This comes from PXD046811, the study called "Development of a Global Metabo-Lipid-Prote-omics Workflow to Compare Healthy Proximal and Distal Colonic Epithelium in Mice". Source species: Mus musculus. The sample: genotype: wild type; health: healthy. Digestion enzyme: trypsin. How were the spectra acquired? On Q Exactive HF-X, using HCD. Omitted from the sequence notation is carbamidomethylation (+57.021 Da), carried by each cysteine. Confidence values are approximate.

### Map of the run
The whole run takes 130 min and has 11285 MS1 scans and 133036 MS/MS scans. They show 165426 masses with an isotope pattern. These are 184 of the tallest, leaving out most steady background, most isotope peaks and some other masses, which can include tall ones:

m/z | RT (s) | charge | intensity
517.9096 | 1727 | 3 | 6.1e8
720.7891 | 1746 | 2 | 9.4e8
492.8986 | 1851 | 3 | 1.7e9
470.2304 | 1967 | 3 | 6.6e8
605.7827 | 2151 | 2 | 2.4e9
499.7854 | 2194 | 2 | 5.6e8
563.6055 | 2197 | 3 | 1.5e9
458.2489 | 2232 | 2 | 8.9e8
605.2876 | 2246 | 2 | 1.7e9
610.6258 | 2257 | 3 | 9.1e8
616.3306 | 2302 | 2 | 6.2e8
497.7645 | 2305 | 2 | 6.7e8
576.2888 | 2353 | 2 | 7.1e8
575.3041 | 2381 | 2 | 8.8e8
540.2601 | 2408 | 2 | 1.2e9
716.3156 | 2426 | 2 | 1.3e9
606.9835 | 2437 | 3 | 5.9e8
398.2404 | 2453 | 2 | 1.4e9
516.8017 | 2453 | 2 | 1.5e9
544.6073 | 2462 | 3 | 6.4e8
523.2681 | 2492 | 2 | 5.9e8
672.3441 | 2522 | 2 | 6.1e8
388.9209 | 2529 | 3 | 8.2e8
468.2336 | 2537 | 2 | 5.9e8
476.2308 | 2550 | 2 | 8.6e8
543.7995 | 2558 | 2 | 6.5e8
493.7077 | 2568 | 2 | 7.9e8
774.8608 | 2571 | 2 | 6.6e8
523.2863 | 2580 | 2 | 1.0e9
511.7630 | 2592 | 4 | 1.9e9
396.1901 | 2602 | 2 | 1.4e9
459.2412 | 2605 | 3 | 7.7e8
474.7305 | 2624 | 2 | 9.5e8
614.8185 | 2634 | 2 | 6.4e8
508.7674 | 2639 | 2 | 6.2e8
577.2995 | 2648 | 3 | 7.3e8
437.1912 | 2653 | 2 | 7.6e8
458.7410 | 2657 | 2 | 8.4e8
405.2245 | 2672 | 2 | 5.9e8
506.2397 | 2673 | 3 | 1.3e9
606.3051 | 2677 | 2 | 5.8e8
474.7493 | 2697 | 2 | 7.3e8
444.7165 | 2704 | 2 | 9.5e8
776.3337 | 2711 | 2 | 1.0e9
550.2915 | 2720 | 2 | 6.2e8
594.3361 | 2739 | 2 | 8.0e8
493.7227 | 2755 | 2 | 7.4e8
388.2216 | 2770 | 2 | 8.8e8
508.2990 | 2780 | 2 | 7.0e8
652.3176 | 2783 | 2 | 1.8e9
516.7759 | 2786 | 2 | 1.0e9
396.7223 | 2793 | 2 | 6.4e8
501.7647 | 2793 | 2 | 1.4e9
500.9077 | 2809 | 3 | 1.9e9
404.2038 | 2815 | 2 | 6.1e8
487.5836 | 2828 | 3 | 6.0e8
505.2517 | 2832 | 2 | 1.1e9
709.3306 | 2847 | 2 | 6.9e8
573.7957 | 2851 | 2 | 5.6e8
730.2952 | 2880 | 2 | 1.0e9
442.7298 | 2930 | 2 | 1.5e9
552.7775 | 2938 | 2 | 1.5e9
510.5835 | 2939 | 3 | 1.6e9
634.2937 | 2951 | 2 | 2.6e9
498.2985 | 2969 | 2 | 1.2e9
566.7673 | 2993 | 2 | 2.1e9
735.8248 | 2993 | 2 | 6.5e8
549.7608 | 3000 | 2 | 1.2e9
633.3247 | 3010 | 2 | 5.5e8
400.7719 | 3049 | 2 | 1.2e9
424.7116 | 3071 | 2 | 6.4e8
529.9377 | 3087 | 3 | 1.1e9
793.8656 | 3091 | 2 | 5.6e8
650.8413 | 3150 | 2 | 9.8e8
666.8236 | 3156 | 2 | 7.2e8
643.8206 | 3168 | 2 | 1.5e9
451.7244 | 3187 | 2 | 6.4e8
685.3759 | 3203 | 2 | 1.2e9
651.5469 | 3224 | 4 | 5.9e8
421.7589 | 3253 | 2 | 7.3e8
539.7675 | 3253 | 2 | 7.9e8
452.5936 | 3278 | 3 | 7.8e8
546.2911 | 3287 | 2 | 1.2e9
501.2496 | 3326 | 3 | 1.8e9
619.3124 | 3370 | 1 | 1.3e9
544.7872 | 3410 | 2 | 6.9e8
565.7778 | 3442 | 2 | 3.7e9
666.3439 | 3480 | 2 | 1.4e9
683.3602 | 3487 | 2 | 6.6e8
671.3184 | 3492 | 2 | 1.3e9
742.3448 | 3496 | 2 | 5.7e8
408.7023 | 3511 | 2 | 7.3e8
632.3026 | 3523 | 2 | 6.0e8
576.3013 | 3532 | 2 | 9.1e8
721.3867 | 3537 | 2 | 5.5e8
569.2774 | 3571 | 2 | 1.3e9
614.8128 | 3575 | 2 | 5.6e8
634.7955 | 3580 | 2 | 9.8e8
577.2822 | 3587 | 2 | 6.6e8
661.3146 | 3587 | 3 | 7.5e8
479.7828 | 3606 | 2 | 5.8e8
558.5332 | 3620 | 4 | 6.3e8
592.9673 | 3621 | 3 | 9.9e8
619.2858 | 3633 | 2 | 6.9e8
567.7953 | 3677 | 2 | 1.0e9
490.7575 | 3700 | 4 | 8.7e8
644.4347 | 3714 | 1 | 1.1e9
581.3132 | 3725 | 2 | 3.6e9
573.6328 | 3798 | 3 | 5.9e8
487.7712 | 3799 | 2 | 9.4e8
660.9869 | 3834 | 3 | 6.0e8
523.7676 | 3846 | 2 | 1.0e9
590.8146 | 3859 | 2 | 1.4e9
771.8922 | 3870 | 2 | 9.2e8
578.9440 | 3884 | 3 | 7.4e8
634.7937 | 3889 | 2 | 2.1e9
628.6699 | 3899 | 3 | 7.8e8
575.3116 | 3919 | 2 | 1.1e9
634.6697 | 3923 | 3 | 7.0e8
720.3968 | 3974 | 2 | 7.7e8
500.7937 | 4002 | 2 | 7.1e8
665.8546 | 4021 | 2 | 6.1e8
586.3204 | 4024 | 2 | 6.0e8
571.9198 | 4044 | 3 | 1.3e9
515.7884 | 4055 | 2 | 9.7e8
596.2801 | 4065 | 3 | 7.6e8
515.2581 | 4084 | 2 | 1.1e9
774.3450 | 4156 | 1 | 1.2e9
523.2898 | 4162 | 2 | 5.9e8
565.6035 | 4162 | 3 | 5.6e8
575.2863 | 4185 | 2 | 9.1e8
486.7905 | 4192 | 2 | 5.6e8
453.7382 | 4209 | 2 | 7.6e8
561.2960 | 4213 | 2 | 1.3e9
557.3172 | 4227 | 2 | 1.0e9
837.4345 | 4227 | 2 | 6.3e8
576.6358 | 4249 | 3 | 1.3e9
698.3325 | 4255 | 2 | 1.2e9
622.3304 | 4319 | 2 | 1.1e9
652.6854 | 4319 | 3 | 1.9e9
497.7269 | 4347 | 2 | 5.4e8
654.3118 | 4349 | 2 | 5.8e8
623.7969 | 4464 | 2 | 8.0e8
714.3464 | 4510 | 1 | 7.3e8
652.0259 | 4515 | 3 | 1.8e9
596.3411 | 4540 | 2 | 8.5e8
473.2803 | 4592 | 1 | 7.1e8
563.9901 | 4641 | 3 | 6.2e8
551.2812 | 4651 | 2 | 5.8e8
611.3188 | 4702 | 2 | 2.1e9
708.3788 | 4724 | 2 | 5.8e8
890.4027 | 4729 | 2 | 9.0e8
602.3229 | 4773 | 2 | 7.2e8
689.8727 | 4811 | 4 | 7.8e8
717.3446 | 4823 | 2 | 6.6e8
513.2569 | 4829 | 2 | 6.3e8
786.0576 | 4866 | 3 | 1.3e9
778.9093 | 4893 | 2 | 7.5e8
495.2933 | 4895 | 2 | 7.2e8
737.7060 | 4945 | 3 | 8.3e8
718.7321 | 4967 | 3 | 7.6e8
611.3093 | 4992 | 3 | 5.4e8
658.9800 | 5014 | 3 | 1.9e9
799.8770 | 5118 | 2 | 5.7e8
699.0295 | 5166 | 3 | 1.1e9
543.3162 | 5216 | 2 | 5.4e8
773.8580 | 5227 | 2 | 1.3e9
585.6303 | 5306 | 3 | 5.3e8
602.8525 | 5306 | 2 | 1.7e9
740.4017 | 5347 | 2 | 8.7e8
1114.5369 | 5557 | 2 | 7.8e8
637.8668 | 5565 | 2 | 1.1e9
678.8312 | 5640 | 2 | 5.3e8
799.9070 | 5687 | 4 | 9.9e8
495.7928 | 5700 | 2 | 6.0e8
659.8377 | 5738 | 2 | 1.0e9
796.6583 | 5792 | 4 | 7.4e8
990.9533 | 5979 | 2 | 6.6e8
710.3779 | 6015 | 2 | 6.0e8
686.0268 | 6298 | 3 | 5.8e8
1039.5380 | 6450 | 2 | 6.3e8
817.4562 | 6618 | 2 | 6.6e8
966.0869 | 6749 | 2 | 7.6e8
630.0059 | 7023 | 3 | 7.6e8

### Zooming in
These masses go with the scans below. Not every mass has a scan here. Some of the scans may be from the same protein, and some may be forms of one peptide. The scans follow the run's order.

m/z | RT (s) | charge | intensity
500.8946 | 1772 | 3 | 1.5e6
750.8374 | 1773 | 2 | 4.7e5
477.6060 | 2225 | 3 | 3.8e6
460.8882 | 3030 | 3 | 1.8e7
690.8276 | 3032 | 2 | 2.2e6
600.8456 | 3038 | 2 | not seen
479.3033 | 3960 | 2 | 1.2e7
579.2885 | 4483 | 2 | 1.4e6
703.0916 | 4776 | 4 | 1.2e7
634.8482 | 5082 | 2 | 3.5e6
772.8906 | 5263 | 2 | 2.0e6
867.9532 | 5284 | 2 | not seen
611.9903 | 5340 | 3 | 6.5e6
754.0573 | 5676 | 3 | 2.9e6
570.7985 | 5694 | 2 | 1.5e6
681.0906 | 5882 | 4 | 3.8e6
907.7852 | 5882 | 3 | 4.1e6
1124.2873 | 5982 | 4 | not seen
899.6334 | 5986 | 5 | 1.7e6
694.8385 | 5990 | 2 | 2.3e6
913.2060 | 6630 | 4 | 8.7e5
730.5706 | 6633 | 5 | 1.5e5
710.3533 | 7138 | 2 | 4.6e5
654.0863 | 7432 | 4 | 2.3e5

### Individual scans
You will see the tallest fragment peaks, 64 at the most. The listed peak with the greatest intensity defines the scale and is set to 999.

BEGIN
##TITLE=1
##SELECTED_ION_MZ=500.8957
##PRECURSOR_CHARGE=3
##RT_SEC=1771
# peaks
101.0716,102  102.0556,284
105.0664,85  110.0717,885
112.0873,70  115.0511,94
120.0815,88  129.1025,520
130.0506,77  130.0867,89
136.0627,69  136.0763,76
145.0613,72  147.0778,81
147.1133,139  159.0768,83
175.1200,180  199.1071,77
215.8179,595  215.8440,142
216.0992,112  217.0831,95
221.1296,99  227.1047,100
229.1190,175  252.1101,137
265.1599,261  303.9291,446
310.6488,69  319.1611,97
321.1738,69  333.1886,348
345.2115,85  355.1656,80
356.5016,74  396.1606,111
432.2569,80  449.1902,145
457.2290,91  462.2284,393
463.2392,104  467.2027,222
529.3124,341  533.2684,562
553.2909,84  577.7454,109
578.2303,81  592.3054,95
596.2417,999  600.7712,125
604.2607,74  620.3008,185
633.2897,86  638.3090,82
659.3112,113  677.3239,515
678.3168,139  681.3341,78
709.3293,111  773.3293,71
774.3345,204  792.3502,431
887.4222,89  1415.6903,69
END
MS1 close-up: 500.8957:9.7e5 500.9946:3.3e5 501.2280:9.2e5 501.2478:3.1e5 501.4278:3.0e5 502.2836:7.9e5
Peak labels: 102.06 (immonium E) | 110.07 (immonium H) | 112.09 (immonium R-NH3) | 145.06 (internal GS) | 159.08 (internal SA) | 175.12 (y1) | 216.10 (internal GSA) | 217.08 (internal ES) | 229.12 (internal LD) | 252.11 (b2) | 310.65 (y6++) | 333.19 (y3) | 355.17 (b7++) | 396.16 (b4) | 449.19 (b5-H2O) | 462.23 (y4) | 467.20 (b5) | 533.27 (y5) | 578.23 (b6-H2O) | 596.24 (b6) | 620.30 (y6) | 659.31 (y7-H2O) | 677.32 (y7) | 681.33 (a7) | 709.33 (b7) | 774.33 (y8-H2O) | 792.35 (y8) | 887.42 (y9-H2O)
Proposed peptide: HNGSAELDGSAESAR
Certainty: firm
Alternatives: none

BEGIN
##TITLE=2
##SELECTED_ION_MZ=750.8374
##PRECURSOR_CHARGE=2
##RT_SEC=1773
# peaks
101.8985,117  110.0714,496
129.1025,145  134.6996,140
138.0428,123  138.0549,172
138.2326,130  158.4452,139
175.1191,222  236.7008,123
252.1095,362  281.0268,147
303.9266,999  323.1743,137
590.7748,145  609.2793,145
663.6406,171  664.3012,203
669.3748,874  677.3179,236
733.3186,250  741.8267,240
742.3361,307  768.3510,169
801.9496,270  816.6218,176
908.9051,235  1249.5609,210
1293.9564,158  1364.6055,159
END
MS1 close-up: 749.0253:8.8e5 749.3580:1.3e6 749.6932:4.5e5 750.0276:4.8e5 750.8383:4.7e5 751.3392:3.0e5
Same neutral mass as scan 1, in a different charge state and at about the same time. The peaks in common include scan 1's b2, y1 and y7.
Peak labels: 110.07 (immonium H) | 175.12 (y1) | 252.11 (b2) | 677.32 (y7) | 741.83 (precursor-H2O++) | 742.34 (precursor-NH3++) | 1249.56 (y13)
Proposed peptide: HNGSAELDGSAESAR
Certainty: tentative
Alternatives: none

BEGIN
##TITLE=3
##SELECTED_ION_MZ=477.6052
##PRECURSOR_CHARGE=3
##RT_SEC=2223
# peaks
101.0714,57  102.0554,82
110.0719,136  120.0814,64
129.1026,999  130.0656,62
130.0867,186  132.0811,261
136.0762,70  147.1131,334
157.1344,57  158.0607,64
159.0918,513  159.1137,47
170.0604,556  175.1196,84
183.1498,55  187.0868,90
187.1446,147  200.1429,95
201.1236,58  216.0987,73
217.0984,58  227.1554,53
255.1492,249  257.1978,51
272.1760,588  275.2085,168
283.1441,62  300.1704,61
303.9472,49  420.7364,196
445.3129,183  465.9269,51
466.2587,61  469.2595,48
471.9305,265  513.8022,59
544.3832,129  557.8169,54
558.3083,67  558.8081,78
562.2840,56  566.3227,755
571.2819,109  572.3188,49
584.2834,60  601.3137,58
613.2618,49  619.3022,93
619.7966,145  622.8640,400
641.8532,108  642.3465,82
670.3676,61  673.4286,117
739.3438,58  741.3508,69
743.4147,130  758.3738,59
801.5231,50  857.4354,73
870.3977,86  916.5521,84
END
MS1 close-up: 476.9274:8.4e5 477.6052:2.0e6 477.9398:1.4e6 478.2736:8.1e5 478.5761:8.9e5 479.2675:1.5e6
Peak labels: 101.07 (immonium Q) | 102.06 (immonium E) | 129.10 (y1-H2O) | 130.09 (y1-NH3) | 147.11 (y1) | 159.09 (immonium W) | 201.12 (internal IS) | 216.10 (internal SQ) | 257.20 (y2-H2O) | 272.18 (a2) | 275.21 (y2) | 300.17 (b2) | 445.31 (y4) | 471.93 (precursor-NH3+++) | 513.80 (y9-H2O++) | 544.38 (y5) | 557.82 (y10-NH3++) | 566.32 (y10++) | 613.26 (b5-NH3) | 622.86 (y11++) | 673.43 (y6) | 741.35 (b6-NH3) | 758.37 (b6) | 801.52 (y7) | 870.40 (b7-NH3) | 916.55 (y8)
Proposed peptide: WISQDKEVAVKK
Certainty: firm
Alternatives: none

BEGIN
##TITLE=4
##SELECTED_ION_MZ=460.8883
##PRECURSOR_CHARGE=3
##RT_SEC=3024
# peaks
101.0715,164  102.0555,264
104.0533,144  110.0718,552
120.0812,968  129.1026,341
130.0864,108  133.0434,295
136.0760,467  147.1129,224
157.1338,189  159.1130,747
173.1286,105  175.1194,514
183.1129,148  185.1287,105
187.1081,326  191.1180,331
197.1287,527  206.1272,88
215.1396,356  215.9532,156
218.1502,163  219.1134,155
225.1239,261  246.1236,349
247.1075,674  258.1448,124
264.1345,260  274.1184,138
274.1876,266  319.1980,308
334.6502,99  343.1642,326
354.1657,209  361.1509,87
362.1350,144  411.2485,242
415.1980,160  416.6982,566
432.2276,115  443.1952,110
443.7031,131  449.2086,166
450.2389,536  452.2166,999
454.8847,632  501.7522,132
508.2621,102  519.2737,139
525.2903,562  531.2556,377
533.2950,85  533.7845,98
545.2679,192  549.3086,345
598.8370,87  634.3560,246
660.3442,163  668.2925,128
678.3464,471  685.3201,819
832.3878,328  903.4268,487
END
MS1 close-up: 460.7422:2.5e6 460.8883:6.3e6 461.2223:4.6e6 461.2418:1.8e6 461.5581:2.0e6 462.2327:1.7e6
Peak labels: 101.07 (a1) | 110.07 (immonium H) | 120.08 (immonium F) | 133.04 (immonium C(cam)) | 136.08 (immonium Y) | 159.11 (internal SV-CO) | 175.12 (y1) | 187.11 (internal SV) | 191.12 (internal AF-CO) | 206.13 (y3++) | 219.11 (internal AF) | 258.14 (internal SVA) | 264.13 (a2) | 274.12 (b2-H2O) | 274.19 (y2) | 334.65 (y5-NH3++) | 343.16 (y5++) | 361.15 (b3-H2O) | 362.14 (b3-NH3) | 411.25 (y3) | 416.70 (y6++) | 443.70 (y7-NH3++) | 452.22 (y7++) | 454.88 (precursor-H2O+++) | 501.75 (y8++) | 508.26 (y4-NH3) | 525.29 (y4) | 531.26 (b5-H2O) | 545.27 (y9++) | 668.29 (y5-NH3) | 685.32 (y5) | 832.39 (y6) | 903.43 (y7)
Proposed peptide: QYSVAFCNHVR
Certainty: firm
Alternatives: none
Likely interfering peptide: ELEVMTAK, 2+, precursor 460.74. Ions: 147.11 (y1) | 218.15 (y2) | 319.20 (y3) | 450.24 (y4) | 549.31 (y5) | 678.35 (y6)

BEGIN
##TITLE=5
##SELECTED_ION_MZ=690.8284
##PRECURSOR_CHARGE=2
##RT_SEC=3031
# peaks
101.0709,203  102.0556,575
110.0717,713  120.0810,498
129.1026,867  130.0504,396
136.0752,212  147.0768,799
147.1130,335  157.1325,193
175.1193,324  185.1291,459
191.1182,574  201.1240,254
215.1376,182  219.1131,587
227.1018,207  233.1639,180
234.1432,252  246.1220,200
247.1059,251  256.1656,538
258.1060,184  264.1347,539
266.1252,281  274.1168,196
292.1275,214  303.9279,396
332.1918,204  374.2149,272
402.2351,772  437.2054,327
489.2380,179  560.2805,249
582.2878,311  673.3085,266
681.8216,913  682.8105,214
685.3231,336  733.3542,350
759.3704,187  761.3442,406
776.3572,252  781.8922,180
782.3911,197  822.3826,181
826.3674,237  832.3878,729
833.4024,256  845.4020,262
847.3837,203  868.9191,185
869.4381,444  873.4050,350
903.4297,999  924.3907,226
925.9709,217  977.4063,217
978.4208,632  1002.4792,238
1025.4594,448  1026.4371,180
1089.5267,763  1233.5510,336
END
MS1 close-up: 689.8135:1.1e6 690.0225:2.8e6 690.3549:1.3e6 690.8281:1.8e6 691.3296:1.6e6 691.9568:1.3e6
Same neutral mass as scan 4, in a different charge state and at about the same time. The peaks in common include that scan's y1, y5, y6 and y7.
Peak labels: 101.07 (a1) | 110.07 (immonium H) | 120.08 (immonium F) | 136.08 (immonium Y) | 175.12 (y1) | 264.13 (a2) | 274.12 (b2-H2O) | 292.13 (b2) | 681.82 (precursor-H2O++) | 685.32 (y5) | 832.39 (y6) | 903.43 (y7) | 1002.48 (y8) | 1089.53 (y9)
Proposed peptide: QYSVAFCNHVR
Certainty: firm
Alternatives: none

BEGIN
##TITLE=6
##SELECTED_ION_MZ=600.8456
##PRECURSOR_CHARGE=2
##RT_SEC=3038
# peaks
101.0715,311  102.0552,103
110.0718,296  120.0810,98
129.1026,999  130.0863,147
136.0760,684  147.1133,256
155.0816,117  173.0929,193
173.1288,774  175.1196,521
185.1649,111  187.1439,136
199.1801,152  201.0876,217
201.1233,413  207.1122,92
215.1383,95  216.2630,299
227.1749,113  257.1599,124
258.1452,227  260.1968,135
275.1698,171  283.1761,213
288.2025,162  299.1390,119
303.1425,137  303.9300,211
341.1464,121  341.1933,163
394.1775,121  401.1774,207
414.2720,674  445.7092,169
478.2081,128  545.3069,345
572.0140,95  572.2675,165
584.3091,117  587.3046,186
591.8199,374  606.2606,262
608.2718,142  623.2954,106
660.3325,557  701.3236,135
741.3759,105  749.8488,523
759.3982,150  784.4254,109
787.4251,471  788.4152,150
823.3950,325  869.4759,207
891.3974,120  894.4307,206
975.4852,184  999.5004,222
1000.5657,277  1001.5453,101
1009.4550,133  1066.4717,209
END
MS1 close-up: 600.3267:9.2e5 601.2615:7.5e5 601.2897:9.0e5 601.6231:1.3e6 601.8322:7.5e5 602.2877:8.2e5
Peak labels: 102.06 (immonium E) | 173.13 (a2) | 201.12 (b2) | 260.20 (y2) | 414.27 (y4) | 787.43 (b7) | 1000.57 (y9)
Proposed peptide: TVTLKEDPGKI
Certainty: good
Alternatives: none
Likely interfering peptide: QASHAQLGDAYDQEIR, 3+, precursor 601.29. Ions: 175.12 (y1) | 288.20 (y2) | 545.31 (y4) | 660.33 (y5) | 823.40 (y6) | 894.43 (y7) | 1009.46 (y8)

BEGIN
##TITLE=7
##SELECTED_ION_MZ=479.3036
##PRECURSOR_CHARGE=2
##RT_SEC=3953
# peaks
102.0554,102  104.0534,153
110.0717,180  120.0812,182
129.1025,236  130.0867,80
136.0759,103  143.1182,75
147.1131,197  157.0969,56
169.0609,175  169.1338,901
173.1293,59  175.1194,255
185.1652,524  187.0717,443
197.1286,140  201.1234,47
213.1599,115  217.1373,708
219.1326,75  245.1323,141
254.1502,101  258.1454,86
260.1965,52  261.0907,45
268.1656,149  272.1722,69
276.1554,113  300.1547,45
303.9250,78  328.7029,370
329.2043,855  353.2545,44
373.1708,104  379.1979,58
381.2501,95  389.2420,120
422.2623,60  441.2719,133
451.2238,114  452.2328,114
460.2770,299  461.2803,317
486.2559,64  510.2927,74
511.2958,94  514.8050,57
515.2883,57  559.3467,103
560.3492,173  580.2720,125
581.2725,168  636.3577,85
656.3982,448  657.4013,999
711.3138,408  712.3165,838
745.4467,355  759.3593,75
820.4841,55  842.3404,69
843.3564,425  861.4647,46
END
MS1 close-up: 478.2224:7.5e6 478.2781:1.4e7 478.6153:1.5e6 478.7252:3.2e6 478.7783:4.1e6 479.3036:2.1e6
Peak labels: 102.06 (immonium E) | 129.10 (y1-H2O) | 130.09 (y1-NH3) | 147.11 (y1) | 185.17 (a2) | 213.16 (b2) | 260.20 (y2) | 745.45 (y7)
Proposed peptide: VITEAAILK
Certainty: good
Alternatives: none
Likely interfering peptide: EGLPVALEK, 2+, precursor 478.28. Ions: 187.07 (b2) | 276.16 (y2) | 300.15 (b3) | 389.24 (y3) | 460.28 (y4) | 559.35 (y5) | 656.40 (y6)

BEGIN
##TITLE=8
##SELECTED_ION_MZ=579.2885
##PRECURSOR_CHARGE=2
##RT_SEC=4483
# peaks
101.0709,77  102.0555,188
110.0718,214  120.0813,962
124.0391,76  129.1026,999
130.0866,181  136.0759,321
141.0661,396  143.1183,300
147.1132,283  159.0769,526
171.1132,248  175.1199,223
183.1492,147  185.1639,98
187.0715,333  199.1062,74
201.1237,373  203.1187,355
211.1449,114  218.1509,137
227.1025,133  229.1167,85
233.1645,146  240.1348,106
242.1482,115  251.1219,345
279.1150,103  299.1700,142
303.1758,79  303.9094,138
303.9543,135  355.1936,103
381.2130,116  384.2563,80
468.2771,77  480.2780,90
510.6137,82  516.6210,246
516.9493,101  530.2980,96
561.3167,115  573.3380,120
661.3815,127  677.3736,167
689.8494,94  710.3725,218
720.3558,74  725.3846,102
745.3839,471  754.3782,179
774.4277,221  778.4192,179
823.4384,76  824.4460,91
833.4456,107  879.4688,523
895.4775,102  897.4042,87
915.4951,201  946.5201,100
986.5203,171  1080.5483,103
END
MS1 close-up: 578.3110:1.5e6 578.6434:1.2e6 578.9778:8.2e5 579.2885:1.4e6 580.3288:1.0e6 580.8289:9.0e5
Peak labels: 101.07 (immonium Q) | 120.08 (immonium F) | 175.12 (y1) | 251.12 (a2) | 279.12 (b2) | 530.30 (y4) | 677.37 (y5) | 778.42 (y6) | 879.47 (y7)
Proposed peptide: FMTTFNQLR
Certainty: good
Alternatives: none
Likely interfering peptide: GIAGLGDVAEVR, 2+, precursor 578.82. Ions: 171.11 (b2) | 242.15 (b3) | 299.17 (b4) | 573.34 (y5) | 745.38 (y7) | 915.50 (y9) | 986.52 (y10)

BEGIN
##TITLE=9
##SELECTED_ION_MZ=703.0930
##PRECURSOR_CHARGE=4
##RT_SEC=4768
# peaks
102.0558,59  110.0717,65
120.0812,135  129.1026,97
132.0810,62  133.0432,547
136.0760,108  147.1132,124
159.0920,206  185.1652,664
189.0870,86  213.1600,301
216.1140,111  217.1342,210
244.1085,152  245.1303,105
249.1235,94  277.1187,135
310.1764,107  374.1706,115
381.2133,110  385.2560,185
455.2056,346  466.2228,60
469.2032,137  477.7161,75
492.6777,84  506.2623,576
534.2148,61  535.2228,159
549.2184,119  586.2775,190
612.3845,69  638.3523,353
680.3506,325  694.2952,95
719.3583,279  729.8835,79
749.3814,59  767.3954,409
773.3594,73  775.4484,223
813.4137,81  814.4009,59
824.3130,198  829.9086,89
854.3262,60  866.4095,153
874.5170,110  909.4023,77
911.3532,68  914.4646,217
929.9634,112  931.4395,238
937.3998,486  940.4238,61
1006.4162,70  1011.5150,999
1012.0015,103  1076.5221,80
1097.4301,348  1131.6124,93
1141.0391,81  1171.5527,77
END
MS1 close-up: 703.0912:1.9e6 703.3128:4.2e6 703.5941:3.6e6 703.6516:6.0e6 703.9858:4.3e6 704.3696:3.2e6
Peak labels: 102.06 (immonium E) | 110.07 (immonium H) | 120.08 (immonium F) | 129.10 (y1-H2O) | 136.08 (immonium Y) | 147.11 (y1) | 185.17 (a2) | 213.16 (b2) | 466.22 (y9++) | 719.36 (y7) | 773.36 (y14++) | 829.91 (y15++) | 929.96 (y17++) | 931.44 (y9)
Proposed peptide: VLTSEEEYSLLSDKHFPDPTASSEK
Certainty: good
Alternatives: none

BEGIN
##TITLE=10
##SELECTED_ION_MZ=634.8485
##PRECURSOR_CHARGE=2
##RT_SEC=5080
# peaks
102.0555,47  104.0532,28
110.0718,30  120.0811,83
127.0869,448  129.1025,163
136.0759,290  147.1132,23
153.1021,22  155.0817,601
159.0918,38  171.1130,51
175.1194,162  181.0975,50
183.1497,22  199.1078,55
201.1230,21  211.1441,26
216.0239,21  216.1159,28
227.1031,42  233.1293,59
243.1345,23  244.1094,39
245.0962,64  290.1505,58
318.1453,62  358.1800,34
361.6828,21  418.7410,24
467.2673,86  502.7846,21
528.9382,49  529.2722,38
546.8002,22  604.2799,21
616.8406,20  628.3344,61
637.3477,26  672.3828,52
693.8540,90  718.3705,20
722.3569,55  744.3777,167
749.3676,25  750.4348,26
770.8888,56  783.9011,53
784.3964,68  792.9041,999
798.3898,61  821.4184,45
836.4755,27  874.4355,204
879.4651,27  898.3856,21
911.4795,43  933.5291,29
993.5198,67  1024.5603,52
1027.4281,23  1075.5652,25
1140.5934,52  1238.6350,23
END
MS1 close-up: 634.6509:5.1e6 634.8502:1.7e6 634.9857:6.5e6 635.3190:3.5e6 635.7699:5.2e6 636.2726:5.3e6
Peak labels: 102.06 (immonium E) | 104.05 (immonium M) | 120.08 (immonium F) | 175.12 (y1) | 637.35 (y5) | 750.43 (y6) | 879.47 (y7) | 993.52 (y8) | 1140.59 (y9)
Proposed peptide: KFNELMIAFR
Certainty: good
Alternatives: none

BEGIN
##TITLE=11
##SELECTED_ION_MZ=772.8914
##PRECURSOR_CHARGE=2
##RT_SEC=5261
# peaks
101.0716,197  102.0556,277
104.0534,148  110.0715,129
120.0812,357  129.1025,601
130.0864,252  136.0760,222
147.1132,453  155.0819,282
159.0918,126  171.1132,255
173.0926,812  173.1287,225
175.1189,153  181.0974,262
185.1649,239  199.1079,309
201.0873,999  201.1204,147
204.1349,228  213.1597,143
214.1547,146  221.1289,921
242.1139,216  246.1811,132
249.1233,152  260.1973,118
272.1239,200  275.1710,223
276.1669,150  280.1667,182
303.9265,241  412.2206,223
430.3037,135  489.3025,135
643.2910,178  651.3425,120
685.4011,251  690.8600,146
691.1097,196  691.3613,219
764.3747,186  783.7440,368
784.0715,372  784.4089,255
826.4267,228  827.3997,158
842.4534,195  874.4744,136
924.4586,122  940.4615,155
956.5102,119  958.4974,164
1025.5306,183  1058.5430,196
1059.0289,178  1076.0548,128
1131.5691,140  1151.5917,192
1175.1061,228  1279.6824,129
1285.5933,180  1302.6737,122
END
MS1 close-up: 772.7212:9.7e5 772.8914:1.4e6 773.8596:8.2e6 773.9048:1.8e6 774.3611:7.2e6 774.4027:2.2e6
Peak labels: 120.08 (immonium F) | 129.10 (y1-H2O) | 130.09 (y1-NH3) | 136.08 (immonium Y) | 147.11 (y1) | 159.09 (immonium W) | 260.20 (y2) | 643.29 (b10++) | 764.37 (precursor-NH3++) | 827.40 (b6) | 940.46 (b7) | 1285.59 (b10)
Proposed peptide: RSSYFWLCNALK
Certainty: good
Alternatives: none
Likely interfering peptide: AEAETMYQIKYEELQTLAGK, 3+, precursor 772.72. Ions: 201.09 (b2) | 204.13 (y2) | 272.12 (b3) | 275.17 (y3) | 489.30 (y5) | 1151.59 (y10)

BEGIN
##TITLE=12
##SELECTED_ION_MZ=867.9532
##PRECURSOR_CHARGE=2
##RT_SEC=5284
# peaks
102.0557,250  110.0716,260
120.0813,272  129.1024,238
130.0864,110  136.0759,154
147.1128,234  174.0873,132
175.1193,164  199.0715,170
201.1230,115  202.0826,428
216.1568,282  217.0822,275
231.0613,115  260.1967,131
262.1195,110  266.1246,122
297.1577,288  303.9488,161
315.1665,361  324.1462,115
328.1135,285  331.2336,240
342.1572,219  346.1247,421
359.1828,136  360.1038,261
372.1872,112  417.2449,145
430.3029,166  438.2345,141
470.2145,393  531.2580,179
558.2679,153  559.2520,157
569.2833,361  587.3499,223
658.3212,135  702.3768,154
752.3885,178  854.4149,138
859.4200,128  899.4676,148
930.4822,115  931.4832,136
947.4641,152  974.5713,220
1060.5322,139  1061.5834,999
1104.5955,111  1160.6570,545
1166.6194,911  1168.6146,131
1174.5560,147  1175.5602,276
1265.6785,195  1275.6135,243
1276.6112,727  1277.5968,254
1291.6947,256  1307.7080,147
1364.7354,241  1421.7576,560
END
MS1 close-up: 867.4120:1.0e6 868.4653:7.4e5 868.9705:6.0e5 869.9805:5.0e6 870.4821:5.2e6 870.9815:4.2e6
Peak labels: 102.06 (immonium E) | 110.07 (immonium H) | 120.08 (immonium F) | 175.12 (y1) | 324.15 (b3-H2O) | 342.16 (b3) | 417.24 (y3) | 470.21 (b4) | 569.28 (b5) | 1166.62 (y10) | 1265.68 (y11)
Proposed peptide: GFHQVPFASTVFIER
Certainty: good
Alternatives: none

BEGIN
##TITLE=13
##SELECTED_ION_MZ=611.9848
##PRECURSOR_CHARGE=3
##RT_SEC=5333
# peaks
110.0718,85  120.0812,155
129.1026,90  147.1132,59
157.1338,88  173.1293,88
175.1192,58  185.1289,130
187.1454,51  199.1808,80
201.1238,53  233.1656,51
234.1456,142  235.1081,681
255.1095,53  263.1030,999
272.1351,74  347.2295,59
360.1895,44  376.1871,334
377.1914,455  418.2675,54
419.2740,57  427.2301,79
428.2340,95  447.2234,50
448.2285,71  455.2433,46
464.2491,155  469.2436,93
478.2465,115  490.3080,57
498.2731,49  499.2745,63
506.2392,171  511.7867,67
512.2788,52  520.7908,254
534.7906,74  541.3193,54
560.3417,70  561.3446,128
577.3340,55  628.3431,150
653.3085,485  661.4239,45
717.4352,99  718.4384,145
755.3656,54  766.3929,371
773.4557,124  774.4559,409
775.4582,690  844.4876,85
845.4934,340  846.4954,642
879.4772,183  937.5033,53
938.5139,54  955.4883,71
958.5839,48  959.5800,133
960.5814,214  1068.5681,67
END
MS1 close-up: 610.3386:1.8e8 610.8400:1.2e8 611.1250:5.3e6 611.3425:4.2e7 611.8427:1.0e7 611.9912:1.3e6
Peak labels: 120.08 (immonium F) | 175.12 (y1) | 255.11 (b2-NH3) | 272.14 (b2) | 469.24 (b8-H2O++) | 478.25 (b8++) | 506.24 (y4) | 534.79 (b9++) | 653.31 (y5) | 755.37 (b6) | 766.39 (y6) | 879.48 (y7) | 955.49 (b8) | 1068.57 (b9)
Proposed peptide: DRPKEESLLLFEAMR
Certainty: good
Alternatives: none

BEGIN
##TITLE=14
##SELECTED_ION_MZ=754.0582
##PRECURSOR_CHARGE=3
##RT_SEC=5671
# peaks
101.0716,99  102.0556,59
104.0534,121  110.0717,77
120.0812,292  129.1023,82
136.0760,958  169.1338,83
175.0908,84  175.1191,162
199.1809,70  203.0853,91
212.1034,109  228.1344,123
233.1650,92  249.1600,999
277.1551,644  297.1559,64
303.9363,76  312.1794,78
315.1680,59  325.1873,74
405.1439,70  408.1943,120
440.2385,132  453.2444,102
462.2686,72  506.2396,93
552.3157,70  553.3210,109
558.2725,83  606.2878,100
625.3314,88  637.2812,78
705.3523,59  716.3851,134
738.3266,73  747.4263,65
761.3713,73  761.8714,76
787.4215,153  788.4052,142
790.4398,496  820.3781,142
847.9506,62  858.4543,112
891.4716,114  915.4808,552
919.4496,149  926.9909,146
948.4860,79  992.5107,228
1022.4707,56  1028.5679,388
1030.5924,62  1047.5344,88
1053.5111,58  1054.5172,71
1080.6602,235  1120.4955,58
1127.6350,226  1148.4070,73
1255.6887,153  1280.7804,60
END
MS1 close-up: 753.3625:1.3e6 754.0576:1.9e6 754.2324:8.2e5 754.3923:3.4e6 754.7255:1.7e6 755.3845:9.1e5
Peak labels: 101.07 (immonium Q) | 104.05 (immonium M) | 110.07 (immonium H) | 136.08 (immonium Y) | 175.09 (internal MA-CO) | 175.12 (y1) | 203.09 (internal MA) | 212.10 (internal PN) | 228.13 (internal NL) | 249.16 (a2) | 277.16 (b2) | 312.18 (y2) | 325.19 (internal PNL) | 405.14 (internal MASD) | 408.19 (b3) | 440.24 (y3) | 453.24 (internal PNLQ) | 552.32 (internal PNLQV) | 553.32 (y4) | 716.39 (y5) | 787.42 (y6) | 790.44 (y14++) | 847.95 (y15++) | 858.45 (y7) | 891.47 (y16++) | 915.48 (y8) | 926.99 (y17++) | 992.51 (y18++) | 1028.57 (y9) | 1127.64 (y10) | 1255.69 (y11)
Proposed peptide: YLMASDPNLQVLGAAYIQHR
Certainty: firm
Alternatives: none

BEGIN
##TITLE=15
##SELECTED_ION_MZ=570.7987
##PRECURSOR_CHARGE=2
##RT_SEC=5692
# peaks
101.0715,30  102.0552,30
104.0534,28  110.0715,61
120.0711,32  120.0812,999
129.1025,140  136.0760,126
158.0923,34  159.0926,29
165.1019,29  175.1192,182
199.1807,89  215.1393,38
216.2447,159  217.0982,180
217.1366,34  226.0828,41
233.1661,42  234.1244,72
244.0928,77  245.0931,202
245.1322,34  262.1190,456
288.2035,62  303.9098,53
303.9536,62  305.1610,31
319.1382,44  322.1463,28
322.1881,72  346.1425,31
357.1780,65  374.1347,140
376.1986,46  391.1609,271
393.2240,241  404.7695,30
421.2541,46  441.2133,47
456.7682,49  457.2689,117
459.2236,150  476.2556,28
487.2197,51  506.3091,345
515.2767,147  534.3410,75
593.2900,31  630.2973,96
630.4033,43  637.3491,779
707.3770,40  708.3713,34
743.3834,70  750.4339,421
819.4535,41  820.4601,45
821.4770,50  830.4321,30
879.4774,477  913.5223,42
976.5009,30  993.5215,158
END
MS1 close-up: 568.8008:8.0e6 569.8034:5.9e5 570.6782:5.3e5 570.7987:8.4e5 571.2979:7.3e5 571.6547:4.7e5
Relative to scan 10, this peptide measures about 128.10 Da lighter. The peaks in common include that scan's y1, y5, y6, y7 and y8.
Peak labels: 102.06 (immonium E) | 104.05 (immonium M) | 120.08 (immonium F) | 158.09 (y1-NH3) | 175.12 (y1) | 217.14 (internal LM-CO) | 226.08 (internal NE-H2O) | 234.12 (a2) | 244.09 (internal NE) | 245.09 (b2-NH3) | 245.13 (internal LM) | 262.12 (b2) | 305.16 (y2-NH3) | 322.19 (y2) | 357.18 (internal NEL) | 374.13 (b3-NH3) | 376.20 (y3-NH3) | 391.16 (b3) | 393.22 (y3) | 487.22 (b4-NH3) | 506.31 (y4) | 637.35 (y5) | 750.43 (y6) | 879.48 (y7) | 976.50 (y8-NH3) | 993.52 (y8)
Proposed peptide: FNELMIAFR
Certainty: firm
Alternatives: none

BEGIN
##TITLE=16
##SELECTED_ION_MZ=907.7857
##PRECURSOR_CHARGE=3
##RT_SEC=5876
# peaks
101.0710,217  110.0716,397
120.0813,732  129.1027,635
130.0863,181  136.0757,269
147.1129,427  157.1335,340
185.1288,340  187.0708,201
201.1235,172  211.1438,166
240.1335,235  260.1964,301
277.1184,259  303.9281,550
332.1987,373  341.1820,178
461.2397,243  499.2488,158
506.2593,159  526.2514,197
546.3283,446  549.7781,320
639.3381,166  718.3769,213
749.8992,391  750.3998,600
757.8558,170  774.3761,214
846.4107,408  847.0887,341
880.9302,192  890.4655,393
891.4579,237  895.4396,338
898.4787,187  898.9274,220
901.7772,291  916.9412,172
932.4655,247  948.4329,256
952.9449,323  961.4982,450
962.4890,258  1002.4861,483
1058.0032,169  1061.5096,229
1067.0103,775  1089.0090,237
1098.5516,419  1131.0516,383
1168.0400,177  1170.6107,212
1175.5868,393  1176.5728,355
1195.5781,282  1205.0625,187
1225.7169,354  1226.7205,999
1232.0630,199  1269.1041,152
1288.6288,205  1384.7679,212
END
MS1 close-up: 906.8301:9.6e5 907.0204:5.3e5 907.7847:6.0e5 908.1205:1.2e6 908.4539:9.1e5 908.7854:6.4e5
Peak labels: 101.07 (immonium Q) | 110.07 (immonium H) | 120.08 (immonium F) | 129.10 (y1-H2O) | 130.09 (y1-NH3) | 147.11 (y1) | 157.13 (a2) | 185.13 (b2) | 201.12 (internal LS) | 260.20 (y2) | 277.12 (internal FE) | 332.20 (b3) | 461.24 (b4) | 546.33 (y5) | 549.78 (y10++) | 718.38 (b6) | 774.38 (y14++) | 846.41 (y22+++) | 880.93 (b15++) | 890.47 (y8) | 895.44 (y16++) | 901.78 (precursor-H2O+++) | 932.47 (b8) | 952.94 (y17++) | 961.50 (y9) | 1002.49 (y18++) | 1058.00 (y19-H2O++) | 1061.51 (b9) | 1067.01 (y19++) | 1098.55 (y10) | 1131.05 (y20++) | 1195.58 (y21++) | 1269.10 (y22++)
Proposed peptide: ALFEKEVDELSQSFHATQDSAQLK
Certainty: firm
Alternatives: none

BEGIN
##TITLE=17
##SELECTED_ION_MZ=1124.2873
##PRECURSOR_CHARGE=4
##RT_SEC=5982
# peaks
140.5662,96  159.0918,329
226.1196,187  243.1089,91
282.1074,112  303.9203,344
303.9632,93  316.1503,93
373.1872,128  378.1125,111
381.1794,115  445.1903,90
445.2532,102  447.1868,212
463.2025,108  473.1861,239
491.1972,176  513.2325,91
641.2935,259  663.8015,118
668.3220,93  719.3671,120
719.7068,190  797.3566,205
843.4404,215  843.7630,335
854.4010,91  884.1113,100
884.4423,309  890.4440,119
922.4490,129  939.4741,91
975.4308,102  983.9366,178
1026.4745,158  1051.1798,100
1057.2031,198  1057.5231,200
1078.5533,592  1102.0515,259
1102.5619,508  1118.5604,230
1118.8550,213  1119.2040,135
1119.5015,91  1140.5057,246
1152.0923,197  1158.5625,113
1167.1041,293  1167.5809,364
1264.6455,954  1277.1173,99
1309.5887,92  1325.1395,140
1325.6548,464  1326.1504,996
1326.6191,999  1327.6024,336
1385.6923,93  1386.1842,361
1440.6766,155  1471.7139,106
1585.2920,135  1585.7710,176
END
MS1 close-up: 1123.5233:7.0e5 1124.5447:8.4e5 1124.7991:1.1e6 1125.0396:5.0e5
Peak labels: 159.09 (immonium W) | 373.19 (internal PQF) | 513.23 (internal PDSVN) | 641.29 (internal PDSVNQ) | 663.80 (b11++) | 668.32 (b6) | 719.37 (y18+++) | 719.71 (y18+++ isotope) | 797.36 (b7) | 843.44 (y21+++) | 975.43 (b17-NH3++) | 983.94 (b17++) | 1026.47 (b9) | 1078.55 (y18++) | 1140.51 (b10) | 1152.09 (y19++) | 1264.65 (y21++) | 1309.59 (b11-NH3) | 1385.69 (y23++)
Proposed peptide: HSGLCLETQNWPDSVNQPQFPPALLRPGEEYNHTTWFK
Certainty: tentative
Alternatives: none

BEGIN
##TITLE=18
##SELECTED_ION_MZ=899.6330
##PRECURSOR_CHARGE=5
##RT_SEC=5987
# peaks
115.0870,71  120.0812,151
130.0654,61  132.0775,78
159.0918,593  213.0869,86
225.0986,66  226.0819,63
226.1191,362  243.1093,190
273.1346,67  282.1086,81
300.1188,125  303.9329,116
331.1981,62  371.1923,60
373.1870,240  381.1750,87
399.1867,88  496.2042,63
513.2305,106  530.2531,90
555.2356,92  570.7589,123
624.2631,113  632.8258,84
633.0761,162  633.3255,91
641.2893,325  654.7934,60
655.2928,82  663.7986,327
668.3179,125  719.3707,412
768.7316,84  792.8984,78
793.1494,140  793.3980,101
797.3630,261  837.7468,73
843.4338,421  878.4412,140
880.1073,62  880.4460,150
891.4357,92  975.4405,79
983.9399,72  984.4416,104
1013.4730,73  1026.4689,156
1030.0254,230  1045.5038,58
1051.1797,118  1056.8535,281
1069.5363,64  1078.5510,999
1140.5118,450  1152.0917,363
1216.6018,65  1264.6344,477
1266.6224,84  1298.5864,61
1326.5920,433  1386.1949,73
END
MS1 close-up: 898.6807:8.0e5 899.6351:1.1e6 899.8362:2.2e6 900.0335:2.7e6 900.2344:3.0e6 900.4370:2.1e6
Peak labels: 120.08 (immonium F) | 159.09 (immonium W) | 213.09 (internal PD) | 225.10 (b2) | 226.12 (internal QP) | 243.11 (internal QN) | 282.11 (internal PDS-H2O) | 300.12 (internal PDS) | 373.19 (internal PQF) | 399.19 (b7++) | 513.23 (internal PDSVN) | 555.24 (b5) | 570.76 (b10++) | 641.29 (internal PDSVNQ) | 654.79 (b11-H2O++) | 655.29 (b11-NH3++) | 663.80 (b11++) | 668.32 (b6) | 719.37 (y18+++) | 797.36 (b7) | 843.43 (y21+++) | 983.94 (b17++) | 984.44 (b17++ isotope) | 1026.47 (b9) | 1030.03 (y17++) | 1056.85 (y27+++) | 1069.54 (y18-H2O++) | 1078.55 (y18++) | 1140.51 (b10) | 1152.09 (y19++) | 1264.63 (y21++) | 1326.59 (b11)
Proposed peptide: HSGLCLETQNWPDSVNQPQFPPALLRPGEEYNHTTWFK
Certainty: good
Alternatives: none

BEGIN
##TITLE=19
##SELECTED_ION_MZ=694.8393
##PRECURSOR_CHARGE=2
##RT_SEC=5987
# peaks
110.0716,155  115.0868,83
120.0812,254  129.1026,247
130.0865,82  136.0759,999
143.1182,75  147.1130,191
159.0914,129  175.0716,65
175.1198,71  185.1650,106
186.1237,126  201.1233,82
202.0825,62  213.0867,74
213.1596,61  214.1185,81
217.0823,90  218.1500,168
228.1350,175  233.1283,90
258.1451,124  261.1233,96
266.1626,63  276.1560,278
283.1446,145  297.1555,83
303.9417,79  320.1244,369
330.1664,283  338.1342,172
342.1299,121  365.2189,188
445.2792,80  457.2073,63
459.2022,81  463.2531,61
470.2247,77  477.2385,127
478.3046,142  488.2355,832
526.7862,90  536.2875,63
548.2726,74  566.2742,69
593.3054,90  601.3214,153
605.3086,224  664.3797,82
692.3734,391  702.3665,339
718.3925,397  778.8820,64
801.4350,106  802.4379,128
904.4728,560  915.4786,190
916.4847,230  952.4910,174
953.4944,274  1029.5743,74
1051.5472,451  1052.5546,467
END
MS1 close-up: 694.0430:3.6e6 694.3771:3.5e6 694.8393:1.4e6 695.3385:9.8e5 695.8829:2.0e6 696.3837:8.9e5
Peak labels: 120.08 (immonium F) | 129.10 (y1-H2O) | 130.09 (y1-NH3) | 136.08 (immonium Y) | 147.11 (y1) | 159.09 (immonium W) | 175.07 (b2) | 320.12 (b3-H2O) | 338.13 (b3) | 445.28 (y4) | 459.20 (internal LCNA) | 605.31 (y5) | 718.39 (y6) | 904.47 (y7) | 1051.55 (y8) | 1052.55 (y8 isotope)
Proposed peptide: SSYFWLCNALK
Certainty: firm
Alternatives: none
Likely interfering peptide: GIDIHGVPYVINVTLPDEK, 3+, precursor 693.70. Ions: 276.16 (y2) | 488.24 (y4) | 536.29 (b5) | 593.31 (b6) | 601.32 (y5) | 692.37 (b7) | 702.37 (y6) | 801.44 (y7) | 915.48 (y8) | 952.49 (b9)

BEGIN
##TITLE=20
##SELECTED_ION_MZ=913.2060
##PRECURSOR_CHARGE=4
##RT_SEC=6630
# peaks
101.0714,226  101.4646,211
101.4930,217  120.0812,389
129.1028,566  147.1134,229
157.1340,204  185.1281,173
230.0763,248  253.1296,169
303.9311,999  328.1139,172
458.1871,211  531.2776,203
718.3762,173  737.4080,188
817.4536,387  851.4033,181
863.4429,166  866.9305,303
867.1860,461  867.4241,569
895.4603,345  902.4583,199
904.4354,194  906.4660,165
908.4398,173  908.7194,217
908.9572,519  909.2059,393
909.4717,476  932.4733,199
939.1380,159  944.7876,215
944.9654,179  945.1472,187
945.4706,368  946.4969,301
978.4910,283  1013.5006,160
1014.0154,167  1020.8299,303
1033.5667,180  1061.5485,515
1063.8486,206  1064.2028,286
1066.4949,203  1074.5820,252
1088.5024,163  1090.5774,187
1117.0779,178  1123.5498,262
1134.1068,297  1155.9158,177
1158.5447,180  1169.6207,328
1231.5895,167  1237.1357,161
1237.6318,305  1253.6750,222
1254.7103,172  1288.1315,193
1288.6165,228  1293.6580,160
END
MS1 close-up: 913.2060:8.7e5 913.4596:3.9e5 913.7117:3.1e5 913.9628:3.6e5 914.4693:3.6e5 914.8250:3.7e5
Peak labels: 101.07 (immonium Q) | 120.08 (immonium F) | 129.10 (y1-H2O) | 147.11 (y1) | 157.13 (a2) | 185.13 (b2) | 718.38 (b6) | 737.41 (y13++) | 817.45 (b7) | 863.44 (y23+++) | 866.93 (y30++++) | 867.19 (y30++++ isotope) | 906.47 (y24+++) | 908.72 (precursor-NH3++++) | 909.47 (y16++) | 932.47 (b8) | 944.79 (b25+++) | 946.50 (y8) | 1020.83 (y27+++) | 1074.58 (y9) | 1088.50 (b19++) | 1158.54 (b21-H2O++) | 1231.59 (b22++) | 1288.13 (b23++)
Proposed peptide: ALFEKEVDELSQSFHATQDSAQLKEGLQQLMK picked at isotope +1
Certainty: speculative
Alternatives: ALFEKEVDELSQSFHATQ[Deamidated]DSAQLKEGLQQLMK [speculative]; ALFEKEVDELSQ[Deamidated]SFHATQDSAQLKEGLQQLMK [speculative]; ALFEKEVDELSQSFHATQDSAQ[Deamidated]LKEGLQQLMK [speculative]

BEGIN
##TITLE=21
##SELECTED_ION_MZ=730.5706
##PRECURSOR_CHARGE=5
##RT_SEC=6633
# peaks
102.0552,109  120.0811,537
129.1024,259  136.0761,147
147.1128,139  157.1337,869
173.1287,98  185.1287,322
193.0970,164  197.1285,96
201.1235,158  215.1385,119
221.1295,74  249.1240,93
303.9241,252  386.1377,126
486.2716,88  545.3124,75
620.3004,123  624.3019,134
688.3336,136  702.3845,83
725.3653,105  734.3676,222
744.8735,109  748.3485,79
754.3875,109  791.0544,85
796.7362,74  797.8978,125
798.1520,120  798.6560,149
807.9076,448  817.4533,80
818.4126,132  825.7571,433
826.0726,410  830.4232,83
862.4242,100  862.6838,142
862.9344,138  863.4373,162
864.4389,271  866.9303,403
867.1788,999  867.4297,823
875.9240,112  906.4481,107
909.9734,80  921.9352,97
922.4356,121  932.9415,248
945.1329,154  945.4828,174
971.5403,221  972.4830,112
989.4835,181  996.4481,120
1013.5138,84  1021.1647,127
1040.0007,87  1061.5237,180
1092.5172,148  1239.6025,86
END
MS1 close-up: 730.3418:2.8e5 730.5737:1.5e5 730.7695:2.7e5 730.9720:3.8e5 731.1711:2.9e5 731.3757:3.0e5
Against scan 16, this peptide measures about 927.48 Da heavier. Recurring here: scan 16's b2, b9 and y1. Moved by the same mass, divided by the ion's charge: scan 16's y10++ to 1013.51 (y18++ here).
Peak labels: 102.06 (immonium E) | 120.08 (immonium F) | 129.10 (y1-H2O) | 147.11 (y1) | 157.13 (a2) | 185.13 (b2) | 796.74 (y21+++) | 817.45 (b7) | 825.76 (y22+++) | 863.44 (y23+++) | 906.45 (y24+++) | 1013.51 (y18++) | 1061.52 (b9)
Proposed peptide: ALFEKEVDELSQSFHATQDSAQLKEGLQQLMK
Certainty: good
Alternatives: none

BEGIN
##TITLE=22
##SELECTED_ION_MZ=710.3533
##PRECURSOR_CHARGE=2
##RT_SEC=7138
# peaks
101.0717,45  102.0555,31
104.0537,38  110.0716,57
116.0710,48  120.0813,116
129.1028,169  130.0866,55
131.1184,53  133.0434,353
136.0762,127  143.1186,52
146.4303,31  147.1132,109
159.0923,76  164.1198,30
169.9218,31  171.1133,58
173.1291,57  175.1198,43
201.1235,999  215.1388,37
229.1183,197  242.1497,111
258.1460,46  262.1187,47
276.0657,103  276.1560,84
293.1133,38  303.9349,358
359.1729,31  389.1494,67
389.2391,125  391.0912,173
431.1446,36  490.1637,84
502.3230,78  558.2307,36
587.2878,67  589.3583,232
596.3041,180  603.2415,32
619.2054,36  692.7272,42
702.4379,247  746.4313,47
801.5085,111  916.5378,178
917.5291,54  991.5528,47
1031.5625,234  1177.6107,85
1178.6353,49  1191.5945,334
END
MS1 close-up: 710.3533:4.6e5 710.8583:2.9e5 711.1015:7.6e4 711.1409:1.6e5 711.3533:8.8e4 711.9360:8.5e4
Peak labels: 102.06 (immonium E) | 129.10 (y1-H2O) | 130.09 (y1-NH3) | 133.04 (immonium C(cam)) | 147.11 (y1) | 201.12 (a2) | 229.12 (b2) | 258.15 (y2-H2O) | 276.07 (internal CN[Deamidated]) | 276.16 (y2) | 389.15 (b3) | 389.24 (y3) | 391.09 (internal CN[Deamidated]D) | 490.16 (internal CN[Deamidated]DV) | 502.32 (y4) | 589.36 (y5) | 596.30 (y10++) | 619.21 (b5) | 702.44 (y6) | 801.51 (y7) | 916.54 (y8) | 1031.56 (y9) | 1191.59 (y10)
Proposed peptide: DICN[Deamidated]DVLSLLEK
Certainty: firm
Alternatives: none

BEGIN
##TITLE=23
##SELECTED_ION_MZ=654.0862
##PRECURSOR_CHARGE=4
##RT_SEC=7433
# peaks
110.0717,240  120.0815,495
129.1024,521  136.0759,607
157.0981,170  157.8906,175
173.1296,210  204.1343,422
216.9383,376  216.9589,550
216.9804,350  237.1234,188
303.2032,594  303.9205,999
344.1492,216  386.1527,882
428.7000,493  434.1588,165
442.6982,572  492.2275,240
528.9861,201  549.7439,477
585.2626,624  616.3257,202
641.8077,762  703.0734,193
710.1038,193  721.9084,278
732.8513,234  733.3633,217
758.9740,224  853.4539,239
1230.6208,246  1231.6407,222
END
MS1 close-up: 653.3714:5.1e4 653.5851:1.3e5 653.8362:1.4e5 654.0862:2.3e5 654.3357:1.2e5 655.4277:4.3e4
Peak labels: 110.07 (immonium H) | 129.10 (y1-H2O) | 136.08 (immonium Y) | 157.10 (internal VG) | 204.13 (y2) | 303.20 (y3) | 386.15 (b6++) | 442.70 (b7++) | 492.23 (b8++) | 549.74 (b9++) | 585.26 (b10++) | 641.81 (b11++) | 721.91 (y13++) | 732.85 (b13-H2O++) | 853.45 (y8) | 1231.64 (y22-H2O++)
Proposed peptide: MRECHGLVDALVTYINHALDVGK picked at isotope +2
Certainty: good
Alternatives: none

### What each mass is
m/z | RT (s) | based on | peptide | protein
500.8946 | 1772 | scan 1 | HNGSAELDGSAESAR | Pkp3
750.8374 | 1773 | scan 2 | HNGSAELDGSAESAR (uncertain) | Pkp3, if the peptide is right
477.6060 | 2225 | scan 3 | WISQDKEVAVKK | Map3k20
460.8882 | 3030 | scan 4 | QYSVAFCNHVR | Niban1
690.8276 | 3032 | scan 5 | QYSVAFCNHVR | Niban1
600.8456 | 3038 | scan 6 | TVTLKEDPGKI | Qars1
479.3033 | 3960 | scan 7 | VITEAAILK | Niban1
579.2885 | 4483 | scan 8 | FMTTFNQLR | Lrrc20
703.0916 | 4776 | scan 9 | VLTSEEEYSLLSDKHFPDPTASSEK | Niban1
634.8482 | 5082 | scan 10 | KFNELMIAFR | Coq7
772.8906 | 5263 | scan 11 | RSSYFWLCNALK | Qars1
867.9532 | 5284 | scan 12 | GFHQVPFASTVFIER | Qars1
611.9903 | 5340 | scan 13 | DRPKEESLLLFEAMR | Qars1
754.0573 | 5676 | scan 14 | YLMASDPNLQVLGAAYIQHR | Pkp3
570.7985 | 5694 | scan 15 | FNELMIAFR | Coq7
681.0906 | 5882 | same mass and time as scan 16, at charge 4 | ALFEKEVDELSQSFHATQDSAQLK | Niban1
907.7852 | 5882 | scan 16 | ALFEKEVDELSQSFHATQDSAQLK | Niban1
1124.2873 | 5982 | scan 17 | HSGLCLETQNWPDSVNQPQFPPALLRPGEEYNHTTWFK (uncertain) | Galm, if the peptide is right
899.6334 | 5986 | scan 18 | HSGLCLETQNWPDSVNQPQFPPALLRPGEEYNHTTWFK | Galm
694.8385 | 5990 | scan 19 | SSYFWLCNALK | Qars1
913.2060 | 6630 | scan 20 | ALFEKEVDELSQSFHATQDSAQLKEGLQQLMK picked at isotope +1 (only a guess) | Niban1, if the peptide is right
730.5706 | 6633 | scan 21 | ALFEKEVDELSQSFHATQDSAQLKEGLQQLMK | Niban1
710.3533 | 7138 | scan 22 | DICN[Deamidated]DVLSLLEK | Ywhaz
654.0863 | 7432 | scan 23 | MRECHGLVDALVTYINHALDVGK picked at isotope +2 | Pkp3

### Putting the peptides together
- Scans 1, 14 and 23: 3 peptides of Plakophilin-3 (Pkp3, Q9QY23). These scans cover residues 63-77, 327-346 and 496-518 of its 797 residues. Scan 2 may belong here too.
- Scans 4, 5, 7, 9, 16 and 21: 5 peptides of Protein Niban 1 (Niban1, Q3UW53). These scans cover residues 35-45, 125-149, 366-397 and 555-563 of its 926 residues. Scan 20 may belong here too.
- Scans 6, 11, 12, 13 and 19: 5 peptides of Glutamine--tRNA ligase (Qars1, Q8BML9). These scans cover residues 377-391, 464-475, 602-616 and 765-775 of its 775 residues.
- Scans 10 and 15: 2 peptides of NADPH-dependent 3-demethoxyubiquinone 3-hydroxylase, mitochondrial (Coq7, P97478). These scans cover residues 96-105 of its 217 residues.